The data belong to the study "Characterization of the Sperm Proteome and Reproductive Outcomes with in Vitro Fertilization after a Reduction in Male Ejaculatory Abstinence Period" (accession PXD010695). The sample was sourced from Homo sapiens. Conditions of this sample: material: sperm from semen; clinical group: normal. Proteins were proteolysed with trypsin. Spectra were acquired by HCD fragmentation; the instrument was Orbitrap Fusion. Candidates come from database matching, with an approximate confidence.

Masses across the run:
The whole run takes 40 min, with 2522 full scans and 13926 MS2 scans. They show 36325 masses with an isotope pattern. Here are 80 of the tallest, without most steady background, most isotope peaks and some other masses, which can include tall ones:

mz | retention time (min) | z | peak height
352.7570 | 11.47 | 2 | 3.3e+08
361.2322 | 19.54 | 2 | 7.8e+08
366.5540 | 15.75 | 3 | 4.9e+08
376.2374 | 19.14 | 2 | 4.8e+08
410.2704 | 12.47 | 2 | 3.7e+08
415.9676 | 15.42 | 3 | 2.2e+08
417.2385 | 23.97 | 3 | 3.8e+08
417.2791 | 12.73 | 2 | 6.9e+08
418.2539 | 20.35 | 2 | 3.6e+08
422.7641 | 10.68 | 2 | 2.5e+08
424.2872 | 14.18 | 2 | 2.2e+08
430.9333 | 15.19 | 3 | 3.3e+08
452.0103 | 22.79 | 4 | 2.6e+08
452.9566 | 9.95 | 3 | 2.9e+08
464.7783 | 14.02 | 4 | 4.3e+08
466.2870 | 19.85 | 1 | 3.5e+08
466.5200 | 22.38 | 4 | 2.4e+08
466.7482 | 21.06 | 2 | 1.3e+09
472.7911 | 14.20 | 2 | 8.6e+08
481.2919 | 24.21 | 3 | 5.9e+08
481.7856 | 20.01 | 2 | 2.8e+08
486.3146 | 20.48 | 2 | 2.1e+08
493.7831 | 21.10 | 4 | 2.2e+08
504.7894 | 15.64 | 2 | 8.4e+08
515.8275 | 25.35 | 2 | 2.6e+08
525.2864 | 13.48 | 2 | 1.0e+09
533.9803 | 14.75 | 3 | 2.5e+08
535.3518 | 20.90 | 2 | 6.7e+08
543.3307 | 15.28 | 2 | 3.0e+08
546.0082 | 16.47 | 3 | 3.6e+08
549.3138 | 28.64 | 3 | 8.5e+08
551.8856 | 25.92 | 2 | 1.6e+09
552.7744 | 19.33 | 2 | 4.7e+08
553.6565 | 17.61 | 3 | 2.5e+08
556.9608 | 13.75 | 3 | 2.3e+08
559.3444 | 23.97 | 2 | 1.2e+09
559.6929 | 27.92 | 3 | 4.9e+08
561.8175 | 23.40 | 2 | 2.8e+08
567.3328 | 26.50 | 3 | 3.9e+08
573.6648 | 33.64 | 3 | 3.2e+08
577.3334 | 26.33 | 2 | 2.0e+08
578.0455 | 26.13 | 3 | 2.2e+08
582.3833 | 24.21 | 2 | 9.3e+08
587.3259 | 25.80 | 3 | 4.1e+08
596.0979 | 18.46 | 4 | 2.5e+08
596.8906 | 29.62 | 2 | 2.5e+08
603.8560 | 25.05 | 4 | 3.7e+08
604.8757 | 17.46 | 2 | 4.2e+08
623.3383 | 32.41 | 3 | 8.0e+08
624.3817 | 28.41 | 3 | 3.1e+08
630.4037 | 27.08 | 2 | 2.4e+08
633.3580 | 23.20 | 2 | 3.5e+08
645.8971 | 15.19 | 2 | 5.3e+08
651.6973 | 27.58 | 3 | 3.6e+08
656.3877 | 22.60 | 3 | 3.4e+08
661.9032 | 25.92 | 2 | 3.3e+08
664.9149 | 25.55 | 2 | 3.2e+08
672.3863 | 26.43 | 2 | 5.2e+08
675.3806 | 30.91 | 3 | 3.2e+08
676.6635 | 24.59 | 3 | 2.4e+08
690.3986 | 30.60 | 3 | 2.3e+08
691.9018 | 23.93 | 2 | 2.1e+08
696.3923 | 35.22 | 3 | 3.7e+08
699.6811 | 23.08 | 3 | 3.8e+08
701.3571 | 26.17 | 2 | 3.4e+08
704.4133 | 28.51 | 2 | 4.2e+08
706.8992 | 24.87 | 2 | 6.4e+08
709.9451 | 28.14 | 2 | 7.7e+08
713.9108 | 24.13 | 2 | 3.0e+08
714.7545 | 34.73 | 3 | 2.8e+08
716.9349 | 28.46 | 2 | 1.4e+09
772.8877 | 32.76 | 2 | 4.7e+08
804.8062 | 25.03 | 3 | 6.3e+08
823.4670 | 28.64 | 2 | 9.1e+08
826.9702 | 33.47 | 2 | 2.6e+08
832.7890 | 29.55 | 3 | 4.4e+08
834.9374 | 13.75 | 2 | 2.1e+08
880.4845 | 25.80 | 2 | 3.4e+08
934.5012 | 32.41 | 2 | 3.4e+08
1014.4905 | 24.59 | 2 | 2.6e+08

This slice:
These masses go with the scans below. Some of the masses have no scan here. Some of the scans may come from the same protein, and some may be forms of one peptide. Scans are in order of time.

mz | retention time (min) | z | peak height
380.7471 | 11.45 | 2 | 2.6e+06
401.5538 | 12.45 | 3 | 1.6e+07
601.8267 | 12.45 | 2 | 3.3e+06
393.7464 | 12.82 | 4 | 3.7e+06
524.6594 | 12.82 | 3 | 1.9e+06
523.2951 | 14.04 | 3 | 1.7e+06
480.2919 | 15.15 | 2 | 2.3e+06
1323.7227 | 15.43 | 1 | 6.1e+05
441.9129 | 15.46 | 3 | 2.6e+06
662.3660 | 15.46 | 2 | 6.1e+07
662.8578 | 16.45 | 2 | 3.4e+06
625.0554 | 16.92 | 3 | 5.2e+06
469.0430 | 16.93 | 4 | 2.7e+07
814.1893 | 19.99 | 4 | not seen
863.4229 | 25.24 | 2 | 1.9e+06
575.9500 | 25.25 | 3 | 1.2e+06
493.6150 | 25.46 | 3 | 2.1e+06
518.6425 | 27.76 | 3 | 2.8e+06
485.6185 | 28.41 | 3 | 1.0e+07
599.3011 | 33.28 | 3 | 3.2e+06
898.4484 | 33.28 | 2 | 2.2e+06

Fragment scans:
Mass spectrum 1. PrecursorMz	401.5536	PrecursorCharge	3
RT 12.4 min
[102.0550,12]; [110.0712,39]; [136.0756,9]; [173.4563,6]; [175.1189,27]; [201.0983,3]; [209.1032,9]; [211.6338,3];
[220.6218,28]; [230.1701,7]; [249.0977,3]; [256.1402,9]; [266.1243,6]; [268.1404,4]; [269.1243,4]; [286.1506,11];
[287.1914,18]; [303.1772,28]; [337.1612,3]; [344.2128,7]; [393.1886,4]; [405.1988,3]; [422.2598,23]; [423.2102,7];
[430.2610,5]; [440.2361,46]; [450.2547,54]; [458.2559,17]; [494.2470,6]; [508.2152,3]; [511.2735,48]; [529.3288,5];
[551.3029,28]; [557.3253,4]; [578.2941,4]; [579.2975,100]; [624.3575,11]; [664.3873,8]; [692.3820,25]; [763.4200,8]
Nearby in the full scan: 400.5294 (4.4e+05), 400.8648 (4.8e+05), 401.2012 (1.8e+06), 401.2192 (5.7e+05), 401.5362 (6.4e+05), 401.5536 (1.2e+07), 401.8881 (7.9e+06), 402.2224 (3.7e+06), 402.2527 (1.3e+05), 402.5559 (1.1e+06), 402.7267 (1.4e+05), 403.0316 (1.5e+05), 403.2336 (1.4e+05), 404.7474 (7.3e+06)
Best hit: [TMT6plex]-GYELAHQR
P(correct): 0.99
Not ruled out: none
Source protein: Glutathione hydrolase 1 proenzyme (GGT1, P19440) (or a close relative)
Interpreted peaks:
y1 175.1189
y2 303.1772
y3 440.2361
y3++ 220.6218
y4 511.2735
y4++ 256.1402
y5 624.3575
b1 287.1914
b2 450.2547
b3 579.2975
b4 692.3820
b5 763.4200
y2-NH3 286.1506
y3-NH3 423.2102
y4-NH3 494.2470
a2 422.2598
a3 551.3029
a4 664.3873
internal AH 209.1032
internal HQ 266.1243
internal AHQ 337.1612
imm(E) 102.0550
imm(H) 110.0712
imm(Y) 136.0756
intact tag 230.1701

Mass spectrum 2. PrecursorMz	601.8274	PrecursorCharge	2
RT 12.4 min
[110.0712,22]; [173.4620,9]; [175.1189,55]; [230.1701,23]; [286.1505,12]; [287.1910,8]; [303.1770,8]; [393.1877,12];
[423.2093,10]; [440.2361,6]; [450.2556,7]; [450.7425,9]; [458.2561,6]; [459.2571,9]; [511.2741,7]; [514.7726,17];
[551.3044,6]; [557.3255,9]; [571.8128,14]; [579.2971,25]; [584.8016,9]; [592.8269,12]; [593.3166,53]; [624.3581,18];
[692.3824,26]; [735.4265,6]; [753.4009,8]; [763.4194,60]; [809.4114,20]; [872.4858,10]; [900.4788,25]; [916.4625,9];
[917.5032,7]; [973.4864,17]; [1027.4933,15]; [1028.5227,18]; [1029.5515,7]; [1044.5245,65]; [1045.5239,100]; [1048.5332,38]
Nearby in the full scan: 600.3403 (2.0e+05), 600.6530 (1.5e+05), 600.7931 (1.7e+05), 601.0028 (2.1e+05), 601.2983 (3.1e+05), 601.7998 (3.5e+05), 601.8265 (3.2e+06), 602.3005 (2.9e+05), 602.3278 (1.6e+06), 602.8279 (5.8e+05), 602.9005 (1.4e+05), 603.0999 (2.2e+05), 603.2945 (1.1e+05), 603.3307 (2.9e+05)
The same neutral mass as scan 1, at another charge and at about the same time. The peaks in common include scan 1's b3, b4, b5, y1, y2, y3, y4 and y5.
Best hit: [TMT6plex]-GYELAHQR
P(correct): 0.99
Not ruled out: none
Source protein: Glutathione hydrolase 1 proenzyme (GGT1, P19440) (or a close relative)
Interpreted peaks:
y1 175.1189
y2 303.1770
y3 440.2361
y4 511.2741
y5 624.3581
y6 753.4009
y7 916.4625
b1 287.1910
b2 450.2556
b3 579.2971
b4 692.3824
b5 763.4194
b6 900.4788
b6++ 450.7425
b7++ 514.7726
y2-NH3 286.1505
y3-NH3 423.2093
a3 551.3044
a5 735.4265
a6 872.4858
p-H2O++ 592.8269
p-NH3++ 593.3166
imm(H) 110.0712
intact tag 230.1701

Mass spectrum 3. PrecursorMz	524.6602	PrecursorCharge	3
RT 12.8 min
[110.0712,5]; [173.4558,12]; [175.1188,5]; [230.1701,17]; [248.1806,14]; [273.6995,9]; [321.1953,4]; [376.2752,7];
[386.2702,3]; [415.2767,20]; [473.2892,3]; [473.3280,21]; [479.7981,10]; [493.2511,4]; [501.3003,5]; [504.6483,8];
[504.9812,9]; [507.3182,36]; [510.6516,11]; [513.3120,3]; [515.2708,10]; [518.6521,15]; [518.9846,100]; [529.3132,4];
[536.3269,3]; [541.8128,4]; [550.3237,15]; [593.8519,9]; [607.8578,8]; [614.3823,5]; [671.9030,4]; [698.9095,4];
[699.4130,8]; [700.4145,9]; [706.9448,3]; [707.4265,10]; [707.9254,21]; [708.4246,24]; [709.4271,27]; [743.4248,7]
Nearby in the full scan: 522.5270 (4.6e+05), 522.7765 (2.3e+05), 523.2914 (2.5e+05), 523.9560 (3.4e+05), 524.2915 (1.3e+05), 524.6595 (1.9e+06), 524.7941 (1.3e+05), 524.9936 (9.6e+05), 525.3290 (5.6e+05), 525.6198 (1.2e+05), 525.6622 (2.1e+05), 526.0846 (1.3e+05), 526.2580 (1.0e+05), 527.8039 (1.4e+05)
Best hit: [TMT6plex]-RVEELSRPK[TMT6plex]
P(correct): 0.98
Not ruled out: none
Source protein: Sperm microtubule associated protein 2 (SPMAP2, Q9P2T0)
Interpreted peaks:
y1 376.2752
y2 473.3280
y5++ 415.2767
y6++ 479.7981
y8++ 593.8519
b1 386.2702
b3 614.3823
b4 743.4248
b7++ 550.3237
b7-NH3++ 541.8128
p-H2O+++ 518.6521
p-NH3+++ 518.9846
intact tag 230.1701

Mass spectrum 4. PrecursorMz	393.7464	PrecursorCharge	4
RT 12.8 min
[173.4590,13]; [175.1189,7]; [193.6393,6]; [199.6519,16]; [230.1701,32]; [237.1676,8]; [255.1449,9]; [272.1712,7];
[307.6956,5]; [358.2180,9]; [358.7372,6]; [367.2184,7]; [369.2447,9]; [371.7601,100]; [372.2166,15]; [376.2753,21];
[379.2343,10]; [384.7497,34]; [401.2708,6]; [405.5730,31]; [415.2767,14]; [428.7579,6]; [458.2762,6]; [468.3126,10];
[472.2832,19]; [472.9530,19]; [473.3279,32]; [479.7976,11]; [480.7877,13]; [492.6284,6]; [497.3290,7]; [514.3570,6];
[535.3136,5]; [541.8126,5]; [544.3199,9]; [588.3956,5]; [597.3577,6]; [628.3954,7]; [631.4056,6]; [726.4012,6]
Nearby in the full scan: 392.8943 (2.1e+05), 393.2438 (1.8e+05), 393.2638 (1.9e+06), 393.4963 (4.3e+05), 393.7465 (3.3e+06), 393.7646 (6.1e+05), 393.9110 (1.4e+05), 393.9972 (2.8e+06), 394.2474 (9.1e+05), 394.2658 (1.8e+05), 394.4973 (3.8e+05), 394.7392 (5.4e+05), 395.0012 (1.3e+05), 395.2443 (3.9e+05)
The same neutral mass as scan 3, at another charge and at about the same time. Shared peaks include that scan's y1, y2, y5++ and y6++.
Best hit: [TMT6plex]-RVEELSRPK[TMT6plex]
P(correct): 0.99
Not ruled out: none
Source protein: Sperm microtubule associated protein 2 (SPMAP2, Q9P2T0)
Interpreted peaks:
y1 376.2753
y2 473.3279
y2++ 237.1676
y4++ 358.7372
y5++ 415.2767
y6++ 479.7976
y7++ 544.3199
b1++ 193.6393
b3++ 307.6956
b4++ 372.2166
b5++ 428.7579
b7+++ 367.2184
y7-H2O++ 535.3136
b2-NH3 468.3126
b3-NH3 597.3577
b4-NH3 726.4012
b7-NH3++ 541.8126
intact tag 230.1701

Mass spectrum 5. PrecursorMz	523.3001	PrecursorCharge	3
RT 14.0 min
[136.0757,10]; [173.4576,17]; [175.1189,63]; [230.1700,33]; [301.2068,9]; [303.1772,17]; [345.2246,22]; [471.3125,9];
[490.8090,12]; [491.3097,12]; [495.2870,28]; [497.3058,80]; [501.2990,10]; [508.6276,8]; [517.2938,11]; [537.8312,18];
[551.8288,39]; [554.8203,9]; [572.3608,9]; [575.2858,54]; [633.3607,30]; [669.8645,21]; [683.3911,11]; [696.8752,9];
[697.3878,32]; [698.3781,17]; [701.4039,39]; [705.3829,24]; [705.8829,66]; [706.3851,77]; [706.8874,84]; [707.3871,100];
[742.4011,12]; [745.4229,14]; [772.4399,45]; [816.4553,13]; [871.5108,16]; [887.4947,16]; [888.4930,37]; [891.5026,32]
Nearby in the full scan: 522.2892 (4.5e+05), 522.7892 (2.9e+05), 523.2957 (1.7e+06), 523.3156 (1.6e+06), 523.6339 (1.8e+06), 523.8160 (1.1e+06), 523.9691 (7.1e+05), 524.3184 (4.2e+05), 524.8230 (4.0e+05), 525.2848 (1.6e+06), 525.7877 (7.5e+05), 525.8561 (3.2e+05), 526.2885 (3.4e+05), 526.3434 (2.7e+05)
Best hit: [TMT6plex]-TEDGK[TMT6plex]IYQR
P(correct): 0.99
Not ruled out: none
Source protein: Succinate dehydrogenase [ubiquinone] flavoprotein subunit, mitochondrial (SDHA, P31040)
Interpreted peaks:
y1 175.1189
y2 303.1772
y6++ 497.3058
y7++ 554.8203
b3 575.2858
b5++ 495.2870
b6++ 551.8288
b7++ 633.3607
b8++ 697.3878
p-H2O+++ 517.2938
imm(Y) 136.0757
intact tag 230.1700

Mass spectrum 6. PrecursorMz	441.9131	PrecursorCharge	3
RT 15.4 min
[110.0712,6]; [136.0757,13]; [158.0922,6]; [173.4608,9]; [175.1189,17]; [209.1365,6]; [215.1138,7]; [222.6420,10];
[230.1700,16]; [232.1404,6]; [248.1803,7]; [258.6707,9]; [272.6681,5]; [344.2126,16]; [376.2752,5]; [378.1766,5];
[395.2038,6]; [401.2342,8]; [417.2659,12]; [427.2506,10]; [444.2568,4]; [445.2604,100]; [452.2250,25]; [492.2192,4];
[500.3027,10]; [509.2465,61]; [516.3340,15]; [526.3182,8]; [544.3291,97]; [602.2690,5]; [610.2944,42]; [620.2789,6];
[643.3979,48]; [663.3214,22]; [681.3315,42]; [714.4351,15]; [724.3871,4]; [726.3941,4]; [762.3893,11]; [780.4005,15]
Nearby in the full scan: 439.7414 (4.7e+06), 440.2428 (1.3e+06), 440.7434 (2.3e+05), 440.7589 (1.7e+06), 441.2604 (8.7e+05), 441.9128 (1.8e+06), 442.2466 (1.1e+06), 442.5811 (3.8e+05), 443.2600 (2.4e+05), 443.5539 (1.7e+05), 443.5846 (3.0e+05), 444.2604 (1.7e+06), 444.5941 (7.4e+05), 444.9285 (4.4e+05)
Best hit: [TMT6plex]-NTVVATGGYGR
P(correct): 0.99
Not ruled out: none
Source protein: Succinate dehydrogenase [ubiquinone] flavoprotein subunit, mitochondrial (SDHA, P31040)
Interpreted peaks:
y1 175.1189
y2 232.1404
y3 395.2038
y4 452.2250
y5 509.2465
y6 610.2944
y7 681.3315
y8 780.4005
b1 344.2126
b2 445.2604
b3 544.3291
b4 643.3979
b5 714.4351
y1-NH3 158.0922
y2-NH3 215.1138
y3-NH3 378.1766
y5-NH3 492.2192
y7-H2O 663.3214
y8-H2O 762.3893
b2-H2O 427.2506
b3-H2O 526.3182
a2 417.2659
a3 516.3340
imm(Y) 136.0757
intact tag 230.1700

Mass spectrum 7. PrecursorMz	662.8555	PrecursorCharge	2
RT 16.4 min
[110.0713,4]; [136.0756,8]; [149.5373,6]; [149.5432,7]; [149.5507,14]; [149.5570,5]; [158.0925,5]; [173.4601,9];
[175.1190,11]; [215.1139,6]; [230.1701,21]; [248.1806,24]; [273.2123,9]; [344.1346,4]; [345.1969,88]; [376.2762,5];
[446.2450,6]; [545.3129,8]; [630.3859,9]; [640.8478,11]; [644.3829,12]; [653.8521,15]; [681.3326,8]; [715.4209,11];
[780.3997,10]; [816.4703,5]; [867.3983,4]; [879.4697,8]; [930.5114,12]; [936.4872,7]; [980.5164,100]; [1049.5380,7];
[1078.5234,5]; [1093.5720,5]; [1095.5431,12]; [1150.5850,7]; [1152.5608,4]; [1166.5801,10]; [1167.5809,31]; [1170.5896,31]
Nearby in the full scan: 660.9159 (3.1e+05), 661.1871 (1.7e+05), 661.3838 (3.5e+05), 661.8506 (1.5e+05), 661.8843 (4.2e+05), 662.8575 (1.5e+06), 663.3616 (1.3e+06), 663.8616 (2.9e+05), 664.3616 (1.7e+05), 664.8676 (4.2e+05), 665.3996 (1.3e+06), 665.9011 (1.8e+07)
Against scan 6, this peptide measures about 0.98 Da heavier. The peaks in common include that scan's y1, y7 and y8. Shifted by that mass: that scan's b1 to 345.1969, b2 to 446.2450, b3 to 545.3129, b4 to 644.3829, b5 to 715.4209.
Best hit: [TMT6plex]-N[Deamidated]TVVATGGYGR
P(correct): 0.99
Not ruled out: none
Source protein: Succinate dehydrogenase [ubiquinone] flavoprotein subunit, mitochondrial (SDHA, P31040)
Interpreted peaks:
y1 175.1190
y7 681.3326
y8 780.3997
y9 879.4697
y10 980.5164
b1 345.1969
b2 446.2450
b3 545.3129
b4 644.3829
b5 715.4209
b6 816.4703
b8 930.5114
b9 1093.5720
b10 1150.5850
y1-NH3 158.0925
y2-NH3 215.1139
p-H2O++ 653.8521
imm(Y) 136.0756
intact tag 230.1701

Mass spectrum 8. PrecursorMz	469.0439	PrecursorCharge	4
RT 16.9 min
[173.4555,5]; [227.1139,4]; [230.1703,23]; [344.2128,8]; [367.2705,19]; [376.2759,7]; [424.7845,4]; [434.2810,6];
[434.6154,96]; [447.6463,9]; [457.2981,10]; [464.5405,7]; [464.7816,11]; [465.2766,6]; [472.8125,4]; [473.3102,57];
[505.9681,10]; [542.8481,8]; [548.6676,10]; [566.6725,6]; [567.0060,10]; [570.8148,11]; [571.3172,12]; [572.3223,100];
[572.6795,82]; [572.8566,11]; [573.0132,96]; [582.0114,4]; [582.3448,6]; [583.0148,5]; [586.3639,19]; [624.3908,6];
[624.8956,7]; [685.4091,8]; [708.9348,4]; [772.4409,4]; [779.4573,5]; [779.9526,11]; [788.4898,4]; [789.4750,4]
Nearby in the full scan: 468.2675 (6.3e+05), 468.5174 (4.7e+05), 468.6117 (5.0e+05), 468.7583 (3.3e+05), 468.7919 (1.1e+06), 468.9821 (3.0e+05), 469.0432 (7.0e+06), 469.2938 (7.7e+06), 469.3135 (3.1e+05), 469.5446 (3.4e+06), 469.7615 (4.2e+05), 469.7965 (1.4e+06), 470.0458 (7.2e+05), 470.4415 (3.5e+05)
Best hit: [TMT6plex]-NLDISRPDK[TMT6plex]K[TMT6plex]
P(correct): 0.99
Not ruled out: none
Source protein: Dolichyl-diphosphooligosaccharide--protein glycosyltransferase subunit STT3A (STT3A, P46977)
Interpreted peaks:
y1 376.2759
y2++ 367.2705
y3++ 424.7845
y4++ 473.3102
y7+++ 434.6154
y8++ 708.9348
b1 344.2128
b2 457.2981
b3 572.3223
b4 685.4091
b5 772.4409
b8++ 570.8148
y5-NH3++ 542.8481
y6-NH3++ 586.3639
p-H2O++++ 464.5405
intact tag 230.1703
b8++ 13C 571.3172

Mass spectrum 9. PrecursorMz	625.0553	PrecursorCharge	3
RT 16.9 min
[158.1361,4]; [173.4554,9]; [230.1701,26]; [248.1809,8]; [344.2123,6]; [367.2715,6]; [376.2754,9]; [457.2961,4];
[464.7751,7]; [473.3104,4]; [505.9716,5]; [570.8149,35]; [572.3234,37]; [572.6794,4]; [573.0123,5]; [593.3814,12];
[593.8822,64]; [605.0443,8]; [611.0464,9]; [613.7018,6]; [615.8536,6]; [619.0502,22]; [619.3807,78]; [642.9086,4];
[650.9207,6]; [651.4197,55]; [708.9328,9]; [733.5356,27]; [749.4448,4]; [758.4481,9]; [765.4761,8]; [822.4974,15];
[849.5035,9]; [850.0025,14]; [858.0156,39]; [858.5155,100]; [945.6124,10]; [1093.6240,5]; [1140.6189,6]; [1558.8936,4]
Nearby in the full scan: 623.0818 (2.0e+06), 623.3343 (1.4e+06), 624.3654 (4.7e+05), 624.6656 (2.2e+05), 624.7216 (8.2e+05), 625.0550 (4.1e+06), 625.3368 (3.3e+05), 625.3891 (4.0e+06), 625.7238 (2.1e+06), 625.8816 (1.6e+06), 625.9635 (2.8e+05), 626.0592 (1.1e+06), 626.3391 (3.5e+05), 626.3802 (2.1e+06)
The same neutral mass as scan 8, in a different charge state and at about the same time. Shared peaks include scan 8's b1, b2, b3, b8++, y1, y2++, y4++ and y8++.
Best hit: [TMT6plex]-NLDISRPDK[TMT6plex]K[TMT6plex]
P(correct): 0.99
Not ruled out: none
Source protein: Dolichyl-diphosphooligosaccharide--protein glycosyltransferase subunit STT3A (STT3A, P46977)
Interpreted peaks:
y1 376.2754
y2 733.5356
y2++ 367.2715
y4 945.6124
y4++ 473.3104
y7++ 651.4197
y8++ 708.9328
y9++ 765.4761
b1 344.2123
b2 457.2961
b3 572.3234
b6++ 464.7751
b8 1140.6189
b8++ 570.8149
b9++ 749.4448
y7-NH3++ 642.9086
p-H2O+++ 619.0502
p-NH3+++ 619.3807
intact tag 230.1701

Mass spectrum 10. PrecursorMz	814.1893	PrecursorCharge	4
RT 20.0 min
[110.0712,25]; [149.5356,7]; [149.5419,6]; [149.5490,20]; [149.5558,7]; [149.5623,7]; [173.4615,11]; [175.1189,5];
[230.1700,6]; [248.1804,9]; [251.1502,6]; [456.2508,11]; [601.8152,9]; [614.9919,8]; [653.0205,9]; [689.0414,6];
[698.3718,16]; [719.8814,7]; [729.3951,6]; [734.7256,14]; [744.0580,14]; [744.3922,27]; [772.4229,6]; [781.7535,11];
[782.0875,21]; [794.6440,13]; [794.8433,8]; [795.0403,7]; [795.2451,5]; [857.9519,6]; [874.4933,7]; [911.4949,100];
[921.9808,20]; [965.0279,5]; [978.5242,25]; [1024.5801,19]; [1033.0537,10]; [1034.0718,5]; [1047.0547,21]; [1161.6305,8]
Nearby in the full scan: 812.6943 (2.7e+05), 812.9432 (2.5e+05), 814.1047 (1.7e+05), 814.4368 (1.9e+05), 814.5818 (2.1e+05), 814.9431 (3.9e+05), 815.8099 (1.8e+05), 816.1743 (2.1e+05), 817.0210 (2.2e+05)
Best hit: [TMT6plex]-GC[Carbamidomethyl]GPEK[TMT6plex]DHVYLQLHHLPPEQLATR
P(correct): 0.90
Not ruled out: none
Source protein: Succinate dehydrogenase [ubiquinone] flavoprotein subunit, mitochondrial (SDHA, P31040)
Interpreted peaks:
y1 175.1189
y8 911.4949
y8++ 456.2508
y9 1024.5801
y10 1161.6305
b7++ 601.8152
b9++ 719.8814
b11++ 857.9519
b12++ 921.9808
b12+++ 614.9919
b13++ 978.5242
b14++ 1047.0547
b14+++ 698.3718
b15+++ 744.0580
b16+++ 781.7535
internal LH 251.1502
imm(H) 110.0712
intact tag 230.1700
b15+++ 13C 744.3922
b16+++ 13C 782.0875

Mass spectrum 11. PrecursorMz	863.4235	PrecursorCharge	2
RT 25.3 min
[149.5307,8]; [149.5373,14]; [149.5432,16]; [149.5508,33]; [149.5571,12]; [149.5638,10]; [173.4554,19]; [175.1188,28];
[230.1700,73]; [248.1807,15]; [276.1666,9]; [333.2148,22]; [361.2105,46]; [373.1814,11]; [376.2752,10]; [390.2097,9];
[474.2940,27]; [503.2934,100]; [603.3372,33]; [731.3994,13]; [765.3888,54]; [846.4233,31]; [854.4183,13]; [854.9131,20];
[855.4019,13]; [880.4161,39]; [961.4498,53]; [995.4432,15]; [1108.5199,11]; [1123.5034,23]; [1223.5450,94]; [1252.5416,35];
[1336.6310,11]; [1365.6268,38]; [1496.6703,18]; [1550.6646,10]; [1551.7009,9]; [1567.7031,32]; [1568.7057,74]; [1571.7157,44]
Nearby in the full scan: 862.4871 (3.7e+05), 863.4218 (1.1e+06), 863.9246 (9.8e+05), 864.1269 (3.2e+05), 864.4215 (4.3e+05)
Best hit: [TMT6plex]-MIEQDDFDINTR
P(correct): 0.99
Not ruled out: none
Source protein: Bifunctional UDP-N-acetylglucosamine 2-epimerase/N-acetylmannosamine kinase (GNE, Q9Y223)
Interpreted peaks:
y1 175.1188
y2 276.1666
y3 390.2097
y4 503.2934
y6 765.3888
y7 880.4161
y8 995.4432
y9 1123.5034
y10 1252.5416
y11 1365.6268
b1 361.2105
b2 474.2940
b3 603.3372
b4 731.3994
b5 846.4233
b6 961.4498
b7 1108.5199
b8 1223.5450
b9 1336.6310
y3-NH3 373.1814
a1 333.2148
p-H2O++ 854.4183
p-NH3++ 854.9131
intact tag 230.1700

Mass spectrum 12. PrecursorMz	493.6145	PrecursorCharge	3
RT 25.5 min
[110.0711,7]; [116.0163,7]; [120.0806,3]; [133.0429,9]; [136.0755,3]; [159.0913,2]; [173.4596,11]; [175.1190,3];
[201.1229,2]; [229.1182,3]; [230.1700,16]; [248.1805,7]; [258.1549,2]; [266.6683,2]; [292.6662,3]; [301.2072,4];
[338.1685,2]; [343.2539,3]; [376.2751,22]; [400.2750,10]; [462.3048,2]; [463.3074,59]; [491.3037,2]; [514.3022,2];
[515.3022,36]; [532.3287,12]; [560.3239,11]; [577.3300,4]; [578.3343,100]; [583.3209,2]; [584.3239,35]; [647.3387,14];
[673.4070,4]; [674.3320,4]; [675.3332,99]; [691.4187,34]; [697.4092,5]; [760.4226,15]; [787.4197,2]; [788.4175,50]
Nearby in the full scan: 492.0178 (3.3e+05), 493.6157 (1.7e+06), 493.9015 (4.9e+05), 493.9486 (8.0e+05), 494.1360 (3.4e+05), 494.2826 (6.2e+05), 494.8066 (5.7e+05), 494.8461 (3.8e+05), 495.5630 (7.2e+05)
Best hit: [TMT6plex]-AVDC[Carbamidomethyl]LLDSK[TMT6plex]
P(correct): 0.99
Not ruled out: none
Source protein: Translocation protein SEC62 (SEC62, Q99442)
Interpreted peaks:
y1 376.2751
y2 463.3074
y3 578.3343
y4 691.4187
b1 301.2072
b2 400.2750
b3 515.3022
b4 675.3332
b5 788.4175
y3-H2O 560.3239
y4-H2O 673.4070
a4 647.3387
a5 760.4226
internal LD-CO 201.1229
internal LD 229.1182
imm(C(cam)) 133.0429
intact tag 230.1700

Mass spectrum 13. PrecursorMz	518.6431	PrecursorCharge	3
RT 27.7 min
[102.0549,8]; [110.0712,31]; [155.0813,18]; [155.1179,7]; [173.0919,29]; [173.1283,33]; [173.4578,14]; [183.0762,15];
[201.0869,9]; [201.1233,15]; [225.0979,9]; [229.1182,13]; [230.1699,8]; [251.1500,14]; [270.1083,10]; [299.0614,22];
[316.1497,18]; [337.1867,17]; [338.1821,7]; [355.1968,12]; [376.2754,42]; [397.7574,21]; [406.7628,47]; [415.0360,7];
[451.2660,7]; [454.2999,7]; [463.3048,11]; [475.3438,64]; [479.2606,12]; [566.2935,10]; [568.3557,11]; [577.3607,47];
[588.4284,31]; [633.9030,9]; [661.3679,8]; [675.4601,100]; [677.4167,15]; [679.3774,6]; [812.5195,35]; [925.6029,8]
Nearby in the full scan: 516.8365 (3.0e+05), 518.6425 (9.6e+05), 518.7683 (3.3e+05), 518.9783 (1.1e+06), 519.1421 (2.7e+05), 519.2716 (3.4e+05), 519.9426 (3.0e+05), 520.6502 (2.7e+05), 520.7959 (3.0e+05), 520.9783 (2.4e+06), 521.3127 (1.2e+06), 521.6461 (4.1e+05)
Best hit: no confident match

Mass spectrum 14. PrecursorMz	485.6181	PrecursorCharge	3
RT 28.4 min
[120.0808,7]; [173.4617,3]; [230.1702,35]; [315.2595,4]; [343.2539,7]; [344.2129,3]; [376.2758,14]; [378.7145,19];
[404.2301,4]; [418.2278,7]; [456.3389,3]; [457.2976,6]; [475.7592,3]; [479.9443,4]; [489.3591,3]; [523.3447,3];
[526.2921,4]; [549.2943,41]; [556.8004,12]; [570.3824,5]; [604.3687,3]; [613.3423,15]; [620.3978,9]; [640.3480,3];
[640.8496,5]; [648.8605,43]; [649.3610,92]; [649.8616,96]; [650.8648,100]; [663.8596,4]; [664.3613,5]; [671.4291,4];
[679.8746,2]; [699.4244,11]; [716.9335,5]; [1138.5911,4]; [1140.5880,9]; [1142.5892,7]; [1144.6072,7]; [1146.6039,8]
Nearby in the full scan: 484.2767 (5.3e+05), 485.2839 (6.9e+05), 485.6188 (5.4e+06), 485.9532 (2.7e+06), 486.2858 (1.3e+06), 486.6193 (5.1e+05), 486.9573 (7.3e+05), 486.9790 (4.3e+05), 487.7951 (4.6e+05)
Best hit: unidentified

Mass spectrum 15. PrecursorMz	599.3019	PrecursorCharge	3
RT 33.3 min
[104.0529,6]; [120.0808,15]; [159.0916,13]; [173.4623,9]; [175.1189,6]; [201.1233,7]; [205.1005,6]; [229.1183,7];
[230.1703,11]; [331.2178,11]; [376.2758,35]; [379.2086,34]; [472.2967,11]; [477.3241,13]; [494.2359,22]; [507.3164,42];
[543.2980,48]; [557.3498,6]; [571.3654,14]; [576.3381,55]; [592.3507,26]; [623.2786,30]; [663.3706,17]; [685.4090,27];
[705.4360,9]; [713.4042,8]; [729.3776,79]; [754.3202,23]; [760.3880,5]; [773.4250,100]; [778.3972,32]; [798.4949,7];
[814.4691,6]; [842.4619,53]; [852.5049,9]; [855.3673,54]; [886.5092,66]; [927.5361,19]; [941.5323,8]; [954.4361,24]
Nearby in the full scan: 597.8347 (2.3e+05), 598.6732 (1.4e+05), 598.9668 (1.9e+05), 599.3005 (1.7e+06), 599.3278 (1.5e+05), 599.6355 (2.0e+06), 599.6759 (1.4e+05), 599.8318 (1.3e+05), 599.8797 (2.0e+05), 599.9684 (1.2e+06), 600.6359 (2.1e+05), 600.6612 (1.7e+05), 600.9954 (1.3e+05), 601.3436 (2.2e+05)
Best hit: [TMT6plex]-TPDWLVTMEN[Deamidated]GFR
P(correct): 0.99
Not ruled out: none
Source protein: Protein FAM170A (FAM170A, A1A519)
Interpreted peaks:
y1 175.1189
y3 379.2086
y4 494.2359
y5 623.2786
y6 754.3202
y7 855.3673
y8 954.4361
b1 331.2178
b3 543.2980
b4 729.3776
b5 842.4619
b6 941.5323
a5 814.4691
internal VT 201.1233
imm(M) 104.0529
imm(F) 120.0808
imm(W) 159.0916
intact tag 230.1703

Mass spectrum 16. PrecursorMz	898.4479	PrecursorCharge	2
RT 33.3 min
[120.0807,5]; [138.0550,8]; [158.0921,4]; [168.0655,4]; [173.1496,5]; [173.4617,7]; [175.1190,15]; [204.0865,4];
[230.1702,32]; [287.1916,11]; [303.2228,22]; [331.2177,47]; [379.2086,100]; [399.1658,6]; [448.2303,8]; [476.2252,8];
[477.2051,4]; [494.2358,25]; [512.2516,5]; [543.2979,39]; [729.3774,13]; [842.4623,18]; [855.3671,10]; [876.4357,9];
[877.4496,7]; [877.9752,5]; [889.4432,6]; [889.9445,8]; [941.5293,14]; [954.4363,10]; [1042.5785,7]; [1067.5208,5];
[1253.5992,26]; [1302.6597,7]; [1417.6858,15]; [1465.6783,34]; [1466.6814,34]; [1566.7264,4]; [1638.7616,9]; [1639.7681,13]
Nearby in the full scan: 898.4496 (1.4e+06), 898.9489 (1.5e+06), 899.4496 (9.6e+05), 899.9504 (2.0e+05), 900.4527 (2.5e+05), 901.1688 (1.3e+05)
The same neutral mass as scan 15, at another charge and at about the same time. Shared peaks include scan 15's b4, b5, b6, y1, y3, y4, y7 and y8.
Best hit: [TMT6plex]-TPDWLVTMEN[Deamidated]GFR
P(correct): 0.99
Not ruled out: none
Source protein: Protein FAM170A (FAM170A, A1A519)
Interpreted peaks:
y1 175.1190
y3 379.2086
y4 494.2358
y7 855.3671
y8 954.4363
y9 1067.5208
y10 1253.5992
y12 1465.6783
b1 331.2177
b3 543.2979
b4 729.3774
b5 842.4623
b6 941.5293
b7 1042.5785
b9 1302.6597
b10 1417.6858
y1-NH3 158.0921
y4-H2O 476.2252
y4-NH3 477.2051
a1 303.2228
p-H2O++ 889.4432
internal PDW 399.1658
internal PDWL 512.2516
imm(F) 120.0807
intact tag 230.1702
p-H2O++ 13C 889.9445
y12 13C 1466.6814

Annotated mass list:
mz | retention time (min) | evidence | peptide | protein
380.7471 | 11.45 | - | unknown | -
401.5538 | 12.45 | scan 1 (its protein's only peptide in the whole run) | [TMT6plex]-GYELAHQR | GGT1 (or a close relative) (rests on one peptide)
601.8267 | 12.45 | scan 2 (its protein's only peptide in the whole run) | [TMT6plex]-GYELAHQR | GGT1 (or a close relative) (rests on one peptide)
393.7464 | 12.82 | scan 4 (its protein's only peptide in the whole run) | [TMT6plex]-RVEELSRPK[TMT6plex] | SPMAP2 (rests on one peptide)
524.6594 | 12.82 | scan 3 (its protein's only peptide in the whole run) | [TMT6plex]-RVEELSRPK[TMT6plex] | SPMAP2 (rests on one peptide)
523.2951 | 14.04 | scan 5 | [TMT6plex]-TEDGK[TMT6plex]IYQR | SDHA
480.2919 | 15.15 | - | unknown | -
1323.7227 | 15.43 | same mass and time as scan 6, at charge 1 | [TMT6plex]-NTVVATGGYGR | SDHA
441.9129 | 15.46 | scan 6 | [TMT6plex]-NTVVATGGYGR | SDHA
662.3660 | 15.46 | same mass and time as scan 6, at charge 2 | [TMT6plex]-NTVVATGGYGR | SDHA
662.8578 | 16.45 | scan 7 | [TMT6plex]-N[Deamidated]TVVATGGYGR | SDHA
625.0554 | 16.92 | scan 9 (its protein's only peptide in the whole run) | [TMT6plex]-NLDISRPDK[TMT6plex]K[TMT6plex] | STT3A (rests on one peptide)
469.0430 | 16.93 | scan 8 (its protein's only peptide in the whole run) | [TMT6plex]-NLDISRPDK[TMT6plex]K[TMT6plex] | STT3A (rests on one peptide)
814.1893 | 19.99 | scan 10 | [TMT6plex]-GC[Carbamidomethyl]GPEK[TMT6plex]DHVYLQLHHLPPEQLATR | SDHA
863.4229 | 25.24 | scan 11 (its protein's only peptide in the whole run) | [TMT6plex]-MIEQDDFDINTR | GNE (rests on one peptide)
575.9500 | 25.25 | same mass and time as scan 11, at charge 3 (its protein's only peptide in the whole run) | [TMT6plex]-MIEQDDFDINTR | GNE (rests on one peptide)
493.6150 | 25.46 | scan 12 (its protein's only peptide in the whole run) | [TMT6plex]-AVDC[Carbamidomethyl]LLDSK[TMT6plex] | SEC62 (rests on one peptide)
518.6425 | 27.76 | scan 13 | unknown | -
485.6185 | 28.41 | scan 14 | unknown | -
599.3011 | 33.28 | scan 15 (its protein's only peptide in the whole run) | [TMT6plex]-TPDWLVTMEN[Deamidated]GFR | FAM170A (rests on one peptide)
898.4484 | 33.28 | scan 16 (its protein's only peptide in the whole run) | [TMT6plex]-TPDWLVTMEN[Deamidated]GFR | FAM170A (rests on one peptide)

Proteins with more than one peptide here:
- Scans 5, 6, 7 and 10: 3 peptides of Succinate dehydrogenase [ubiquinone] flavoprotein subunit, mitochondrial (SDHA, P31040). These scans cover residues 163-171, 251-261 and 356-379 of its 664 residues.